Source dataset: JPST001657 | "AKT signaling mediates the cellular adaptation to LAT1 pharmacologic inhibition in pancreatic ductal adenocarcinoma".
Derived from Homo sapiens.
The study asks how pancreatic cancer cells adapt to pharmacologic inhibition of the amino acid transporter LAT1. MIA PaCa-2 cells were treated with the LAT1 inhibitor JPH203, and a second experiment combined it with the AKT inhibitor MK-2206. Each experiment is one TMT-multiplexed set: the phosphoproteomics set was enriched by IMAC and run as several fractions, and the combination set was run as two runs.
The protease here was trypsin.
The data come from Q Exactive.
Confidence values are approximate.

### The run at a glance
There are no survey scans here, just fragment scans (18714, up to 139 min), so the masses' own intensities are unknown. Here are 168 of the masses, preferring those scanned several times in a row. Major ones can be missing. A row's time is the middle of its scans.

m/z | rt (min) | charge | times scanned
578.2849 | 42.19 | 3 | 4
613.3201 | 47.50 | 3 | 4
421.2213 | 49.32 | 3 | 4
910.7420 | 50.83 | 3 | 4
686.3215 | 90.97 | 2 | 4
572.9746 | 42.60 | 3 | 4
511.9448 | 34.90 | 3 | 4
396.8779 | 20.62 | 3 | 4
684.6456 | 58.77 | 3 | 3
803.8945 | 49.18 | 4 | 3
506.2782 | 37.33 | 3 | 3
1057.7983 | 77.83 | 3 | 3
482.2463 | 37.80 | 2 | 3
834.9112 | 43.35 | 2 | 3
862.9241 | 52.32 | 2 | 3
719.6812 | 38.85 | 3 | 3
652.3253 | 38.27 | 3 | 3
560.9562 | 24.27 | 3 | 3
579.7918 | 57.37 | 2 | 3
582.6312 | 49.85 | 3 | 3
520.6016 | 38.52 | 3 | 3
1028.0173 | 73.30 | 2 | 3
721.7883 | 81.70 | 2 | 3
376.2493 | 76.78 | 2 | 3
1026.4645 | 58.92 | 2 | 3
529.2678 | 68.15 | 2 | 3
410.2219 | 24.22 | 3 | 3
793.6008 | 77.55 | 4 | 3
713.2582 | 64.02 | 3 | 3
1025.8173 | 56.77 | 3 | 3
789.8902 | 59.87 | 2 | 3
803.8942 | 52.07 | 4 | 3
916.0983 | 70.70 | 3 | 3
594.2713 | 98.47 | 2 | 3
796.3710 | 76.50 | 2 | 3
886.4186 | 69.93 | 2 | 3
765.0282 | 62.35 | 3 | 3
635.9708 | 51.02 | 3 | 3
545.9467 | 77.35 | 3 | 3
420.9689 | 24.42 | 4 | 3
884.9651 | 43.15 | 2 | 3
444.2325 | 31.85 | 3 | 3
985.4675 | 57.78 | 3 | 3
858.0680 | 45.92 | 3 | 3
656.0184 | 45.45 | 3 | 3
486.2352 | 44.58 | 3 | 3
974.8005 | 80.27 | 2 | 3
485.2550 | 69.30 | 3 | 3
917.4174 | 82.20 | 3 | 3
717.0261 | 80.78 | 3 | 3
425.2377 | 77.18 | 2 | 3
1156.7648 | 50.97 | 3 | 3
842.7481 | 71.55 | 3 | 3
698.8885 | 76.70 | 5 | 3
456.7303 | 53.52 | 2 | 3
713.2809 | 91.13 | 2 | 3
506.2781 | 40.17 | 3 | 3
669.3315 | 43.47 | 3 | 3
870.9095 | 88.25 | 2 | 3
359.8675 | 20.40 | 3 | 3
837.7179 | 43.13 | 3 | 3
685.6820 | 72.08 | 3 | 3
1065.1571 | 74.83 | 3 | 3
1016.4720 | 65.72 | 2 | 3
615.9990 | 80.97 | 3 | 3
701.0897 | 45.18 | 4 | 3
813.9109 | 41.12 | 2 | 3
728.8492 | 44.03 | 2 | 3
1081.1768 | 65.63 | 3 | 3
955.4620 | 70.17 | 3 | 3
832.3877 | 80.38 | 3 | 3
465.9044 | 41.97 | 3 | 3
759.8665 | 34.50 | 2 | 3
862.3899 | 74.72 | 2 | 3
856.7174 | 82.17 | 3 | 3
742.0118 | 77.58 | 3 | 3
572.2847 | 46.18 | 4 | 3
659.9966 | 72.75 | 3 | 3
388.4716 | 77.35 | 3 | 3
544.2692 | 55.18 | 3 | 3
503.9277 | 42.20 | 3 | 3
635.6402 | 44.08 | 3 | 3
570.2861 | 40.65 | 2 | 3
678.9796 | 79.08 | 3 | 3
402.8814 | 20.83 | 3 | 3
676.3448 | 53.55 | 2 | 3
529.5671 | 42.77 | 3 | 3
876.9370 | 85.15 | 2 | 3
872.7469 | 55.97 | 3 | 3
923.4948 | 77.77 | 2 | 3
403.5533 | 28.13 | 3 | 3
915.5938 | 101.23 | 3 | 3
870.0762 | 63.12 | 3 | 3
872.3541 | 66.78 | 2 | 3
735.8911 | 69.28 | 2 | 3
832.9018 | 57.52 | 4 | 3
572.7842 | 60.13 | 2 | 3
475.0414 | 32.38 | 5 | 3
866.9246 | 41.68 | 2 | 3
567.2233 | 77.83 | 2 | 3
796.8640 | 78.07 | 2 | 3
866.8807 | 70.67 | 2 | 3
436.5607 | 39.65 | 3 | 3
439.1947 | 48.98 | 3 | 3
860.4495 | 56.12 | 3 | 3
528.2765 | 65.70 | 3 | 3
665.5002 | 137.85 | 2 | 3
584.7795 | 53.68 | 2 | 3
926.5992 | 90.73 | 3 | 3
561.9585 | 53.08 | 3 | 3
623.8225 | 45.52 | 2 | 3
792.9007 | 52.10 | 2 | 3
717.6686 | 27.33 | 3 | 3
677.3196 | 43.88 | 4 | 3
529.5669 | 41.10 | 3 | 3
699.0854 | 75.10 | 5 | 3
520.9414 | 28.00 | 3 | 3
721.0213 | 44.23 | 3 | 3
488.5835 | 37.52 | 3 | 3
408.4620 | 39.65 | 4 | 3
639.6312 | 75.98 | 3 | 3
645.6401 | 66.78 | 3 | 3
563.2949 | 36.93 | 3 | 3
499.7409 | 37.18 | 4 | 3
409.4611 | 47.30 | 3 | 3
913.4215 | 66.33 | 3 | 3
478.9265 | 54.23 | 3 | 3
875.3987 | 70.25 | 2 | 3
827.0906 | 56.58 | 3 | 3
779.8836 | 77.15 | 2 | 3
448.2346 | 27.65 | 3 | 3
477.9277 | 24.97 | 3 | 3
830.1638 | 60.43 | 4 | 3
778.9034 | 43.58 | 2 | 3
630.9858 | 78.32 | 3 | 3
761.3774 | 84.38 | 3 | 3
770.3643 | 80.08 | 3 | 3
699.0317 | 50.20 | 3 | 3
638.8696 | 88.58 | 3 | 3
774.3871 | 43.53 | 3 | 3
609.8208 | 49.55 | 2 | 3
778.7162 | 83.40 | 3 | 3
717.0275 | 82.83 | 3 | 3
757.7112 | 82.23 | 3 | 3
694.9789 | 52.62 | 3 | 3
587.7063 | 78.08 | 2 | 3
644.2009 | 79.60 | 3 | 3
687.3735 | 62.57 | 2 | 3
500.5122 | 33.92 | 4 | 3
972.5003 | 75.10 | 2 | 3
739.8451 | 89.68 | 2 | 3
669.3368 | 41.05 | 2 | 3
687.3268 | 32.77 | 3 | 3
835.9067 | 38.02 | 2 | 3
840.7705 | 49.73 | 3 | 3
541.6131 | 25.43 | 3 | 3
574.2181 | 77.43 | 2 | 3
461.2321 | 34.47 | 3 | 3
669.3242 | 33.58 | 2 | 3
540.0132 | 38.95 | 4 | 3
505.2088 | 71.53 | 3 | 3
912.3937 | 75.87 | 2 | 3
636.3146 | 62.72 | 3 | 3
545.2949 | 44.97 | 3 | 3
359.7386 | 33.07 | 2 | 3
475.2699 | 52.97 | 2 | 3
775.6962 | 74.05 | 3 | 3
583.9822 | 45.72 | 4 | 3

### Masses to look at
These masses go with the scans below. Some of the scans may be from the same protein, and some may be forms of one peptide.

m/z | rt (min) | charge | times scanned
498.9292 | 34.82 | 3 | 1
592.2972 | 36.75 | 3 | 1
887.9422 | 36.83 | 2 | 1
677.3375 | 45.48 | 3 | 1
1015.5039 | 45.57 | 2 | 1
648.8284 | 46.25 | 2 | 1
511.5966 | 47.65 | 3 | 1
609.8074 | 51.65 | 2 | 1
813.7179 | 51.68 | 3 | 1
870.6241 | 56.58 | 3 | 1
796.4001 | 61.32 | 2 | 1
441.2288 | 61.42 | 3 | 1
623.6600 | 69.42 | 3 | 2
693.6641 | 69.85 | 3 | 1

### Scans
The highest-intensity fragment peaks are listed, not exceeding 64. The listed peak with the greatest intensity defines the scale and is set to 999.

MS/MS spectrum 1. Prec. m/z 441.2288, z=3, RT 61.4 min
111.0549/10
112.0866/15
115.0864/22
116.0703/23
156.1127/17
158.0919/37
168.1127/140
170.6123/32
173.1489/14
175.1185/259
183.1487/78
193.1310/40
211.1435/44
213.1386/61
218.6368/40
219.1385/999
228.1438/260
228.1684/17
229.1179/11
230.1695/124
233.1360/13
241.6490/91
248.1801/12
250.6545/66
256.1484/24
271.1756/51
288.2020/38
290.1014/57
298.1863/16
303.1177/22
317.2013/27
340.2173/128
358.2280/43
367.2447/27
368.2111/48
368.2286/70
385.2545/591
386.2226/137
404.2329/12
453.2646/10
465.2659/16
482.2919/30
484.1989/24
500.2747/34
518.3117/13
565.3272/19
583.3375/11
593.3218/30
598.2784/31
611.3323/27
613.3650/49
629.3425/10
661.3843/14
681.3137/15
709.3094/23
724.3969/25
Best hit: [+229.1629]-SS[+79.9663]PQLDPLR (confident, 98%)
Protein: Protein LSM14 homolog A (LSM14A, Q8ND56)
Matched peaks: 112.09 [imm(R-NH3)] | 158.09 [y1-NH3] | 175.12 [y1] | 193.13 [y3++] | 230.17 [intact tag] | 271.18 [y2-NH3] | 288.20 [y2] | 317.20 [b1] | 367.24 [y3-H2O] | 368.23 [y3-NH3] | 385.25 [y3] | 386.22 [b2-H3PO4] | 484.20 [b2] | 611.33 [b4-H3PO4] | 613.37 [y5] | 681.31 [a4] | 709.31 [b4] | 724.40 [y6-NH3]

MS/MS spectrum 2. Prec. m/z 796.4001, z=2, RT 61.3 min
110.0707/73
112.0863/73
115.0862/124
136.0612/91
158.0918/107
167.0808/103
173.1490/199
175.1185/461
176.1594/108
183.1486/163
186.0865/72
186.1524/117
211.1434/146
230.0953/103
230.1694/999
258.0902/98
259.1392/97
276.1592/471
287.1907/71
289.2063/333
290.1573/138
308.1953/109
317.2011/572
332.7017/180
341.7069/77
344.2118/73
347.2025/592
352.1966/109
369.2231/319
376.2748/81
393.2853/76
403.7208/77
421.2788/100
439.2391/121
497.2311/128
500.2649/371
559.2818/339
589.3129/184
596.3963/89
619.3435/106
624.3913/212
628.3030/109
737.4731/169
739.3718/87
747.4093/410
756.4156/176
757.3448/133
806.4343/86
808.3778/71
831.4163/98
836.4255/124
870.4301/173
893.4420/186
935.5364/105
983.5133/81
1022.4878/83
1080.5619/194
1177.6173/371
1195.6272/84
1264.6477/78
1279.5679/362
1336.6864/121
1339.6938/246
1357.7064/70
Best hit: [+229.1629]-SPPLLES[+79.9663]PDATR (confident, 99%)
Protein: Sorting nexin-17 (SNX17, Q15036)
Matched peaks: 112.09 [imm(R-NH3)] | 158.09 [y1-NH3] | 175.12 [y1] | 230.17 [intact tag] | 259.14 [y2-NH3] | 289.21 [a1] | 308.20 [int. PPL] | 317.20 [b1] | 347.20 [y3] | 421.28 [int. PPLL] | 559.28 [y5] | 589.31 [y11-H3PO4++] | 596.40 [a4] | 624.39 [b4] | 628.30 [y6-H3PO4] | 737.47 [b5] | 747.41 [p-H3PO4++] | 757.34 [y7-H3PO4] | 870.43 [y8-H3PO4] | 935.54 [b7-H3PO4] | 983.51 [y9-H3PO4] | 1080.56 [y10-H3PO4] | 1177.62 [y11-H3PO4]

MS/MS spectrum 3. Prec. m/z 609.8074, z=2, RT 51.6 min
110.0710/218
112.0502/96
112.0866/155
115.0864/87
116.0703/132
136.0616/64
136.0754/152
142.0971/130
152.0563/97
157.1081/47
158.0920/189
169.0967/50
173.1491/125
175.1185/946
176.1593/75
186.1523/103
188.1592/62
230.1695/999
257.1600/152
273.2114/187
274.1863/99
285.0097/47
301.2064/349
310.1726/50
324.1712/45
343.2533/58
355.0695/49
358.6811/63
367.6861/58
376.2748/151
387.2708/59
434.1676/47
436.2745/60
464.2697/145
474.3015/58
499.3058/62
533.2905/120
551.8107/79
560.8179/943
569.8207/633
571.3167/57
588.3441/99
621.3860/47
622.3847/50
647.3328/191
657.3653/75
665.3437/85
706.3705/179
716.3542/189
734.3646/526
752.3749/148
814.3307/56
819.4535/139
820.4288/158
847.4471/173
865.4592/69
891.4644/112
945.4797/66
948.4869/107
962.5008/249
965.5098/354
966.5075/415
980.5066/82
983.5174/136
Best hit: [+229.1629]-AYS[+79.9663]NSIVR (confident, 99%)
Protein: WD repeat-containing protein 13 (WDR13, Q9H1Z4)
Matched peaks: 112.09 [imm(R-NH3)] | 136.08 [imm(Y)] | 157.11 [y1-H2O] | 158.09 [y1-NH3] | 175.12 [y1] | 230.17 [intact tag] | 257.16 [y2-NH3] | 273.21 [a1] | 274.19 [y2] | 301.21 [b1] | 387.27 [y3] | 436.27 [a2] | 464.27 [b2] | 474.30 [y4] | 533.29 [b3-H3PO4] | 560.82 [p-H3PO4++] | 571.32 [y5-NH3] | 588.34 [y5] | 647.33 [b4-H3PO4] | 657.37 [y6-H3PO4] | 734.36 [b5-H3PO4] | 814.33 [b5-H2O] | 820.43 [y7-H3PO4] | 847.45 [b6-H3PO4]

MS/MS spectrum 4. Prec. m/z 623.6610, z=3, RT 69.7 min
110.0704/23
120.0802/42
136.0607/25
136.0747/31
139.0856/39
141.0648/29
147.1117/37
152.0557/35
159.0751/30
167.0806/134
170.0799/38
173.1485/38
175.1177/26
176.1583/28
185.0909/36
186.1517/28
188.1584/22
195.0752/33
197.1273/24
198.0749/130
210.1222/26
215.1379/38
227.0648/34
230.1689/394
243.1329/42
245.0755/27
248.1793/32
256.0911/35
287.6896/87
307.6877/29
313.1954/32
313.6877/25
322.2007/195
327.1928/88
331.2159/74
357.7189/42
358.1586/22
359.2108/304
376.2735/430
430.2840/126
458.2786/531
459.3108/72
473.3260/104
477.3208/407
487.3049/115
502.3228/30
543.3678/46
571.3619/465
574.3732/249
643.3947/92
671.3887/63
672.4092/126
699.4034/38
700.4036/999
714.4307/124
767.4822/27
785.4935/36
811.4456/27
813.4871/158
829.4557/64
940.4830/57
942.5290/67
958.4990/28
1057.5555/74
Best hit: [+229.1629]-EVIEIEDAS[+79.9663]PTK[+229.1629] (confident, 99%)
Protein: Transcriptional regulator ATRX (ATRX, P46100)
Matched peaks: 215.14 [int. IE-CO] | 227.06 [int. ED-H2O] | 230.17 [intact tag] | 243.13 [int. IE] | 245.08 [int. ED] | 287.69 [y3++] | 322.20 [y4-H3PO4++] | 331.22 [a1] | 357.72 [y5-H3PO4++] | 358.16 [int. IED] | 359.21 [b1] | 376.27 [y1] | 430.28 [a2] | 458.28 [b2] | 459.31 [y2-H2O] | 477.32 [y2] | 543.37 [a3] | 571.36 [b3] | 574.37 [y3] | 643.39 [y4-H3PO4] | 672.41 [a4] | 700.40 [b4] | 714.43 [y5-H3PO4] | 785.49 [a5] | 813.49 [b5] | 829.46 [y6-H3PO4] | 942.53 [b6] | 958.50 [y7-H3PO4] | 1057.56 [b7]

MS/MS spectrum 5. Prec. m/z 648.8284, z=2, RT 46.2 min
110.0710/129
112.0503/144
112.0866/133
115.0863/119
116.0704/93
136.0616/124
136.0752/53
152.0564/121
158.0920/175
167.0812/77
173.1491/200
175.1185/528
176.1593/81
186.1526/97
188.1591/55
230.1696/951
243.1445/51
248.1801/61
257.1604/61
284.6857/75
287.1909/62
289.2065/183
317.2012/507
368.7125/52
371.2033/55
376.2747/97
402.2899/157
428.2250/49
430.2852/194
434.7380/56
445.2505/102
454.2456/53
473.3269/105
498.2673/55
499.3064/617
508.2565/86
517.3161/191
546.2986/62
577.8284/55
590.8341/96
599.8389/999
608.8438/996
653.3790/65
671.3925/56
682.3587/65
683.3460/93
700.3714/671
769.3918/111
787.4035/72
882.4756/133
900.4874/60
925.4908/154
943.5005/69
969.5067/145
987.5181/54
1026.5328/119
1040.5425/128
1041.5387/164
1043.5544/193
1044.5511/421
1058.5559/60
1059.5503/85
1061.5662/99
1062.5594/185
Best hit: [+229.1629]-SLS[+79.9663]PGTGGGVR (confident, 99%)
Protein: PHD finger protein 1 (PHF1, O43189)
Matched peaks: 112.09 [imm(R-NH3)] | 158.09 [y1-NH3] | 175.12 [y1] | 230.17 [intact tag] | 257.16 [y2-NH3] | 289.21 [a1] | 317.20 [b1] | 371.20 [y4-NH3] | 402.29 [a2] | 428.23 [y5-NH3] | 430.29 [b2] | 445.25 [y5] | 499.31 [b3-H3PO4] | 546.30 [y6] | 599.84 [p-H3PO4++] | 653.38 [b5-H3PO4] | 682.36 [y8-H2O] | 683.35 [y8-NH3] | 700.37 [y8] | 769.39 [y9-H3PO4] | 882.48 [y10-H3PO4] | 925.49 [b9-H3PO4]

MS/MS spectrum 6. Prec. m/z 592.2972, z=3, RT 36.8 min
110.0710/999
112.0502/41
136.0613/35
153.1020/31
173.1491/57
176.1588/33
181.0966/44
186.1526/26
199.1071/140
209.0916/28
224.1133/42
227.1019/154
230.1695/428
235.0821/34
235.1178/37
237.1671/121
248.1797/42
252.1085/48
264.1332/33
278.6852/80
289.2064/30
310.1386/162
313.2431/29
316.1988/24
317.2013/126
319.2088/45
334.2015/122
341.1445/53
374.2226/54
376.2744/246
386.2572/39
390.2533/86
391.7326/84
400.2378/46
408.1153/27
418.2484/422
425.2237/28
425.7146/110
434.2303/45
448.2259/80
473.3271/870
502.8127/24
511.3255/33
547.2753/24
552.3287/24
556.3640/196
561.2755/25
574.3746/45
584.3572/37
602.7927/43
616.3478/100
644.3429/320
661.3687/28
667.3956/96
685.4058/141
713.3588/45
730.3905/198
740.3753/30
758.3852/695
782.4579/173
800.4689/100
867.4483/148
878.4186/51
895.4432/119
Best hit: [+229.1629]-STPENHPET[+79.9663]PK[+229.1629] (confident, 99%)
Protein: Nipped-B-like protein (NIPBL, Q6KC79)
Matched peaks: 110.07 [imm(H)] | 181.10 [int. TP-H2O] | 199.11 [int. TP] | 209.09 [int. PE-H2O] | 224.11 [int. NH-CO] | 227.10 [int. PE] | 230.17 [intact tag] | 235.12 [int. HP] | 237.17 [y2++] | 252.11 [int. NH] | 278.69 [y3-H3PO4++] | 289.21 [a1] | 317.20 [b1] | 341.14 [int. PEN] | 376.27 [y1] | 390.25 [a2] | 391.73 [y5-H3PO4++] | 400.24 [b2-H2O] | 408.12 [int. PET[+79.9663]] | 418.25 [b2] | 448.23 [b6++] | 473.33 [y2] | 556.36 [y3-H3PO4] | 561.28 [b8++] | 602.79 [b9-H3PO4++] | 616.35 [a4] | 644.34 [b4] | 685.41 [y4-H3PO4] | 730.39 [a5] | 740.38 [b5-H2O] | 758.39 [b5] | 782.46 [y5-H3PO4] | 867.45 [a6] | 878.42 [b6-NH3] | 895.44 [b6]

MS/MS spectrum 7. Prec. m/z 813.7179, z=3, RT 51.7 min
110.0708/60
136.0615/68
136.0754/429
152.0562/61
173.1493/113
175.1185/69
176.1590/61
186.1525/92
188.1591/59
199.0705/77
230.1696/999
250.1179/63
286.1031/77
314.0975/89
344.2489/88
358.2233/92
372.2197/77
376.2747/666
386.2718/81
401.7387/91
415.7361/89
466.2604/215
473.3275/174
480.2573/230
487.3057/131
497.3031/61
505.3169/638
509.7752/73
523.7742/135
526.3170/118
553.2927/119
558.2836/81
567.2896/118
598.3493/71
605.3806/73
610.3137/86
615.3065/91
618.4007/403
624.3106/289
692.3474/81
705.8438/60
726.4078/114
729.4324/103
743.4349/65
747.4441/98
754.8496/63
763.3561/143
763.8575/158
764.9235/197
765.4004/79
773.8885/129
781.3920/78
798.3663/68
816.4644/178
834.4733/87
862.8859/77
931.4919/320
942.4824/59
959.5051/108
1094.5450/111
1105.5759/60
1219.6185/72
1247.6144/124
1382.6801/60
Best hit: [+229.1629]-RQTQSESSNYDS[+79.9663]ELEK[+229.1629] (confident, 99%)
Protein: Transcriptional regulator ATRX (ATRX, P46100)
Matched peaks: 136.08 [imm(Y)] | 230.17 [intact tag] | 372.22 [b4++] | 376.27 [y1] | 386.27 [b1] | 415.74 [b5++] | 480.26 [b6++] | 487.31 [y2-H2O] | 497.30 [b2-NH3] | 505.32 [y2] | 523.77 [b7++] | 558.28 [b8-H2O++] | 567.29 [b8++] | 598.35 [b3-NH3] | 615.31 [b9-H2O++] | 618.40 [y3] | 624.31 [b9++] | 705.84 [b10++] | 726.41 [b4-NH3] | 729.43 [y4-H2O] | 743.43 [b4] | 747.44 [y4] | 754.85 [b11-NH3++] | 763.36 [b11++] | 763.86 [b11++ isotope] | 816.46 [y5-H3PO4] | 931.49 [y6-H3PO4] | 942.48 [b6-NH3] | 959.51 [b6] | 1094.55 [y7-H3PO4] | 1219.62 [a9] | 1247.61 [b9]

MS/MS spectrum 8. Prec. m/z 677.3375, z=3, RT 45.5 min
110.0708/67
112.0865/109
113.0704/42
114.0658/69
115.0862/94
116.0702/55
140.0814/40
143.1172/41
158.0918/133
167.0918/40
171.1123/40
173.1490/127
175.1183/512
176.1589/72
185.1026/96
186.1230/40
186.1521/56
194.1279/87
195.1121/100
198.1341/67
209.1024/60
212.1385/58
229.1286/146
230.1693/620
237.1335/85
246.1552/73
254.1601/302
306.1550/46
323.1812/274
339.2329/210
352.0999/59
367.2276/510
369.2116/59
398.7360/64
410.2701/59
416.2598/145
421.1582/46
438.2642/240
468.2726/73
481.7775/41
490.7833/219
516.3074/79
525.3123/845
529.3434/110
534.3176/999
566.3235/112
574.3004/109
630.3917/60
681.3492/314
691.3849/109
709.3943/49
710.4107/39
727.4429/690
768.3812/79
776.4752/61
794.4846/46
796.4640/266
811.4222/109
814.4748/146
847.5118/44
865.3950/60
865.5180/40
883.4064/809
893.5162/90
Best hit: [+229.1629]-HAQDSDPRS[+79.9663]PTLGIAR (confident, 99%)
Protein: Cell division cycle-associated protein 3 (CDCA3, Q99618)
Matched peaks: 110.07 [imm(H)] | 112.09 [imm(R-NH3)] | 143.12 [int. LG-CO] | 158.09 [y1-NH3] | 171.11 [int. LG] | 175.12 [y1] | 229.13 [y2-NH3] | 230.17 [intact tag] | 246.16 [y2] | 254.16 [int. PR] | 339.23 [a1] | 367.23 [b1] | 369.21 [int. PTLG] | 398.74 [y8-H3PO4++] | 410.27 [a2] | 416.26 [y4] | 421.16 [int. PRS[+79.9663]] | 438.26 [b2] | 525.31 [y10-H3PO4++] | 529.34 [y5] | 566.32 [b3] | 574.30 [y10++] | 630.39 [y6] | 681.35 [b4] | 710.41 [y7-NH3] | 727.44 [y7] | 768.38 [b5] | 796.46 [y8-H3PO4] | 865.40 [b6-H2O] | 883.41 [b6]

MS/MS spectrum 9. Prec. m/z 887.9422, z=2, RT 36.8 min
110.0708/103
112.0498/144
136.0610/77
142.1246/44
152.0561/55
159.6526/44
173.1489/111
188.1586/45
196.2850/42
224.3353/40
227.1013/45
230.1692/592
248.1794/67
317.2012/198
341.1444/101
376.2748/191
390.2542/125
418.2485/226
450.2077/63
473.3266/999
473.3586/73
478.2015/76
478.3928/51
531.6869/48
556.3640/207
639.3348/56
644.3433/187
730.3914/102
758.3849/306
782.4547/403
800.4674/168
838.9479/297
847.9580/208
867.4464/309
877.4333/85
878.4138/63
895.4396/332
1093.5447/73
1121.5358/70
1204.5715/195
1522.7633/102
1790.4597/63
Same neutral mass as scan 6, at another charge and at about the same time. The peaks in common include that scan's b1, b2, b4, b5, b6, y1 and y2.
Best hit: [+229.1629]-STPENHPET[+79.9663]PK[+229.1629] (confident, 99%)
Protein: Nipped-B-like protein (NIPBL, Q6KC79)
Matched peaks: 110.07 [imm(H)] | 227.10 [int. PE] | 230.17 [intact tag] | 317.20 [b1] | 341.14 [int. PEN] | 376.27 [y1] | 390.25 [a2] | 418.25 [b2] | 473.33 [y2] | 478.20 [int. PENH] | 556.36 [y3-H3PO4] | 644.34 [b4] | 730.39 [a5] | 758.38 [b5] | 782.45 [y5-H3PO4] | 838.95 [p-H3PO4++] | 867.45 [a6] | 877.43 [b6-H2O] | 878.41 [b6-NH3] | 895.44 [b6] | 1093.54 [a8] | 1121.54 [b8] | 1204.57 [b9-H3PO4]

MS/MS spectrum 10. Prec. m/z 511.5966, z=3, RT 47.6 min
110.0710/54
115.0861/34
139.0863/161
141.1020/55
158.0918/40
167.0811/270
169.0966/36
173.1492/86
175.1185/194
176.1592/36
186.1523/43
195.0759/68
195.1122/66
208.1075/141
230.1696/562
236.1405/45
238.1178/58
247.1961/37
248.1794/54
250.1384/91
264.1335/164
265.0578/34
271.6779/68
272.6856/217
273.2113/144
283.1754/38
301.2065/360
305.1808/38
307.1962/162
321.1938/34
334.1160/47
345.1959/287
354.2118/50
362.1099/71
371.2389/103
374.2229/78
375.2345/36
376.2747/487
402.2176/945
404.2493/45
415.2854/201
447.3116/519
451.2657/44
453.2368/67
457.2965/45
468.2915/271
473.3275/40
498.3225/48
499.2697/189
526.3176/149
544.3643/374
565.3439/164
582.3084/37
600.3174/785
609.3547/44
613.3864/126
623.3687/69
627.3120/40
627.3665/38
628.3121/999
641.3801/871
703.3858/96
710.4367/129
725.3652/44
Best hit: [+229.1629]-DGPEPPS[+79.9663]PAK[+229.1629] (confident, 99%)
Protein: Zinc finger protein 335 (ZNF335, Q9H4Z2)
Matched peaks: 141.10 [int. PA-CO] | 169.10 [int. PA] | 195.11 [int. PP] | 230.17 [intact tag] | 265.06 [int. PS[+79.9663]] | 272.69 [y3++] | 307.20 [y4-H3PO4++] | 345.20 [b1] | 362.11 [int. PPS[+79.9663]] | 374.22 [a2] | 376.27 [y1] | 402.22 [b2] | 404.25 [y6-H3PO4++] | 447.31 [y2] | 453.24 [y6++] | 499.27 [b3] | 544.36 [y3] | 600.32 [a4] | 613.39 [y4-H3PO4] | 628.31 [b4] | 710.44 [y5-H3PO4] | 725.37 [b5]

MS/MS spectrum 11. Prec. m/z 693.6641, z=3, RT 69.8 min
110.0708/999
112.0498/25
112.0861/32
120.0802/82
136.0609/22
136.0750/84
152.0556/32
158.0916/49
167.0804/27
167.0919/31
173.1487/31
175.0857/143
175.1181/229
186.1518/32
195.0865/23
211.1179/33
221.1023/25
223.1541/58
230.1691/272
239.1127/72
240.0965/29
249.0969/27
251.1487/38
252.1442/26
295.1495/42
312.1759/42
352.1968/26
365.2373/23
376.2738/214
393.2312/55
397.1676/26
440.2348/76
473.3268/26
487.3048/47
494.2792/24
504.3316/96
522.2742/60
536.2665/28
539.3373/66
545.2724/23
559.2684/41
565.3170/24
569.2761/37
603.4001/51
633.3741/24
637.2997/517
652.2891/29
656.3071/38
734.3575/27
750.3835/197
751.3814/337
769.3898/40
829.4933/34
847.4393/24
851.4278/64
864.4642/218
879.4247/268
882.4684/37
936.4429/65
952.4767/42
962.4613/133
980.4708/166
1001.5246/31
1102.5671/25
Best hit: [+229.1629]-YEDLETHLLS[+79.9663]EQHR (confident, 99%)
Protein: Protein DBF4 homolog A (DBF4, Q9UBU7)
Matched peaks: 110.07 [imm(H)] | 112.09 [imm(R-NH3)] | 136.08 [imm(Y)] | 158.09 [y1-NH3] | 175.12 [y1] | 211.12 [int. TH-CO] | 221.10 [int. TH-H2O] | 223.15 [int. HL-CO] | 230.17 [intact tag] | 239.11 [int. TH] | 251.15 [int. HL] | 295.15 [y2-NH3] | 312.18 [y2] | 352.20 [int. THL] | 365.24 [a1] | 393.23 [b1] | 440.23 [y3] | 494.28 [a2] | 522.27 [b2] | 559.27 [b7++] | 569.28 [y4] | 637.30 [b3] | 750.38 [b4] | 751.38 [y6-H3PO4] | 851.43 [a5] | 864.46 [y7-H3PO4] | 879.42 [b5] | 952.48 [a6] | 962.46 [b6-H2O] | 980.47 [b6] | 1001.52 [y8-H3PO4] | 1102.57 [y9-H3PO4]

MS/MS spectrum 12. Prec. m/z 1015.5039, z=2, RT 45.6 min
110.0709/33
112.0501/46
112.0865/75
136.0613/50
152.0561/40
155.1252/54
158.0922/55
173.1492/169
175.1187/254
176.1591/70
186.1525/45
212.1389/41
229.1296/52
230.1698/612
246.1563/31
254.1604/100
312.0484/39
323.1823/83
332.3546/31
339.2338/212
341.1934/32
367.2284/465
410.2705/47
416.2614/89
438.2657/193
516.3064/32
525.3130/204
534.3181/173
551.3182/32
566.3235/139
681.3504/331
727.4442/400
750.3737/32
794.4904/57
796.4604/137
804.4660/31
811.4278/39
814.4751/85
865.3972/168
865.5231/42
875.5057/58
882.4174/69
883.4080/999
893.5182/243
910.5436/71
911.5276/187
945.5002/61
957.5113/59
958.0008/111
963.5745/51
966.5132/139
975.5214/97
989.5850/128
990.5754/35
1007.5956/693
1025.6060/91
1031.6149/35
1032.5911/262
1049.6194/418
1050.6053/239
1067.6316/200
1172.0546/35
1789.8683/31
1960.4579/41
Same neutral mass as scan 8, in a different charge state and at about the same time. The peaks in common include that scan's b2, b3, b4, b6, y1, y2, y4 and y7.
Best hit: [+229.1629]-HAQDSDPRS[+79.9663]PTLGIAR (probable, 85%); alternatively [+229.1629]-HAQDS[+79.9663]DPRSPTLGIAR (unlikely, 10%)
These differ only in where the modification sits.
Protein: Cell division cycle-associated protein 3 (CDCA3, Q99618)
Matched peaks for the leading candidate: 110.07 [imm(H)] | 112.09 [imm(R-NH3)] | 158.09 [y1-NH3] | 175.12 [y1] | 229.13 [y2-NH3] | 230.17 [intact tag] | 246.16 [y2] | 254.16 [int. PR] | 339.23 [a1] | 367.23 [b1] | 410.27 [a2] | 416.26 [y4] | 438.27 [b2] | 525.31 [y10-H3PO4++] | 566.32 [b3] | 681.35 [b4] | 727.44 [y7] | 750.37 [b5-H2O] | 796.46 [y8-H3PO4] | 865.40 [b6-H2O] | 883.41 [b6] | 966.51 [p-H3PO4++] | 1049.62 [y10-H3PO4]

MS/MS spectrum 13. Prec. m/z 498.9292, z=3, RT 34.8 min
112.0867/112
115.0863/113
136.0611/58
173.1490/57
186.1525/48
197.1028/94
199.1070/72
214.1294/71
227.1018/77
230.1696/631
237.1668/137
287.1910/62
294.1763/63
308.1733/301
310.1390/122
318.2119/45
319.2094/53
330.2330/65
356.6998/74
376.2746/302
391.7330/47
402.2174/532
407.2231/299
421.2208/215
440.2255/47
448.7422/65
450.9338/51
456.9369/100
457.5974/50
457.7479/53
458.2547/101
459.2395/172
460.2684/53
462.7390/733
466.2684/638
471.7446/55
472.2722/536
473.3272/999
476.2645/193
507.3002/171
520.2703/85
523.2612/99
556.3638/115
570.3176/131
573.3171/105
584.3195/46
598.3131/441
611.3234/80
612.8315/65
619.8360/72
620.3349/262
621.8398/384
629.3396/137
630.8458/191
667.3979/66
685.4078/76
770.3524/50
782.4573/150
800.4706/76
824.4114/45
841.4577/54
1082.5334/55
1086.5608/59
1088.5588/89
Best hit: [+229.1629]-GDGRPET[+79.9663]PK[+229.1629] (confident, 99%)
Protein: Nipped-B-like protein (NIPBL, Q6KC79)
Matched peaks: 112.09 [imm(R-NH3)] | 199.11 [int. PE-CO] | 214.13 [int. GR] | 227.10 [int. PE] | 230.17 [intact tag] | 237.17 [y2++] | 287.19 [b1] | 308.17 [b4++] | 356.70 [b5++] | 376.27 [y1] | 391.73 [y5-H3PO4++] | 402.22 [b2] | 421.22 [b6++] | 440.23 [int. GRPE] | 459.24 [b3] | 462.74 [b7-H3PO4++] | 466.27 [p-H3PO4+++] | 473.33 [y2] | 556.36 [y3-H3PO4] | 598.31 [b4-NH3] | 685.41 [y4-H3PO4] | 782.46 [y5-H3PO4] | 824.41 [b6-NH3]

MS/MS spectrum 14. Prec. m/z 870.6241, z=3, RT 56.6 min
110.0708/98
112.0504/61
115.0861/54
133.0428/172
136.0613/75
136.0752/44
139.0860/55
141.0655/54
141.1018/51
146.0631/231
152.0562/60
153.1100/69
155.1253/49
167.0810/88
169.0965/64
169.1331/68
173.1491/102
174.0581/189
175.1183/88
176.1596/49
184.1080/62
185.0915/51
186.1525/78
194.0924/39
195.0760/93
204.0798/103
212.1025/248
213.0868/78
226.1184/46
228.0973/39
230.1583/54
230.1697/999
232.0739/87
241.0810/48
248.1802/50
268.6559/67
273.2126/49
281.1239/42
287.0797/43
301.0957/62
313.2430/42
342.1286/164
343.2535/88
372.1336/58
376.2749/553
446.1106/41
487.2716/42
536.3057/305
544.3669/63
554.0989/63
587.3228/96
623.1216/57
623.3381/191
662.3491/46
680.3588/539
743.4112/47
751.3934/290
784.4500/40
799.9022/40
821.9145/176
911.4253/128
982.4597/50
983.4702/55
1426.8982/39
Best hit: [+42.0106]-MDPNC[+57.0215]S[+79.9663]C[+57.0215]EAGGS[+79.9663]C[+57.0215]AC[+57.0215]AGSC[+57.0215]K[+229.1629] (probable, 90%)
Protein: Metallothionein-1H (MT1H, P80294)
Matched peaks: 133.04 [imm(C(cam))] | 146.06 [a1] | 174.06 [b1] | 230.17 [intact tag] | 268.66 [y2++] | 372.13 [int. PNC[+57.0215]] | 376.27 [y1] | 536.31 [y2] | 623.34 [y3] | 662.35 [y4-H2O] | 680.36 [y4] | 751.39 [y5] | 911.43 [y6] | 982.46 [y7] | 983.47 [y7 isotope]

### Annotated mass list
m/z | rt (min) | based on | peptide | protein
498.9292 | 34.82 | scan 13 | [+229.1629]-GDGRPET[+79.9663]PK[+229.1629] | NIPBL
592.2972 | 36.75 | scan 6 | [+229.1629]-STPENHPET[+79.9663]PK[+229.1629] | NIPBL
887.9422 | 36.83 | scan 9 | [+229.1629]-STPENHPET[+79.9663]PK[+229.1629] | NIPBL
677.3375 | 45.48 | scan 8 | [+229.1629]-HAQDSDPRS[+79.9663]PTLGIAR | CDCA3
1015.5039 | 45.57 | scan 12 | [+229.1629]-HAQDSDPRS[+79.9663]PTLGIAR (site uncertain) | CDCA3
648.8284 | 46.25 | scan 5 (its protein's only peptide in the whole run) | [+229.1629]-SLS[+79.9663]PGTGGGVR | PHF1 (rests on one peptide)
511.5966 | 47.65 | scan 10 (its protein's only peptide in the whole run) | [+229.1629]-DGPEPPS[+79.9663]PAK[+229.1629] | ZNF335 (rests on one peptide)
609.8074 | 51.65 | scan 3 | [+229.1629]-AYS[+79.9663]NSIVR | WDR13
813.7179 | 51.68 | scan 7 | [+229.1629]-RQTQSESSNYDS[+79.9663]ELEK[+229.1629] | ATRX
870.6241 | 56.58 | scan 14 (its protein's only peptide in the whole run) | [+42.0106]-MDPNC[+57.0215]S[+79.9663]C[+57.0215]EAGGS[+79.9663]C[+57.0215]AC[+57.0215]AGSC[+57.0215]K[+229.1629] | MT1H (rests on one peptide)
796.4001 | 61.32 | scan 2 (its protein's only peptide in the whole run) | [+229.1629]-SPPLLES[+79.9663]PDATR | SNX17 (rests on one peptide)
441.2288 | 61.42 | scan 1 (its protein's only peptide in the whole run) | [+229.1629]-SS[+79.9663]PQLDPLR | LSM14A (rests on one peptide)
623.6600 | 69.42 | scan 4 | [+229.1629]-EVIEIEDAS[+79.9663]PTK[+229.1629] | ATRX
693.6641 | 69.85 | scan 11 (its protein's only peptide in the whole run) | [+229.1629]-YEDLETHLLS[+79.9663]EQHR | DBF4 (rests on one peptide)

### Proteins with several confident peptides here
- Scans 4 and 7: 2 peptides of Transcriptional regulator ATRX (ATRX, P46100). These scans cover residues 808-823 and 1519-1530 of its 2492 residues.
- Scans 6, 9 and 13: 2 peptides of Nipped-B-like protein (NIPBL, Q6KC79). These scans cover residues 591-601 and 729-737 of its 2804 residues.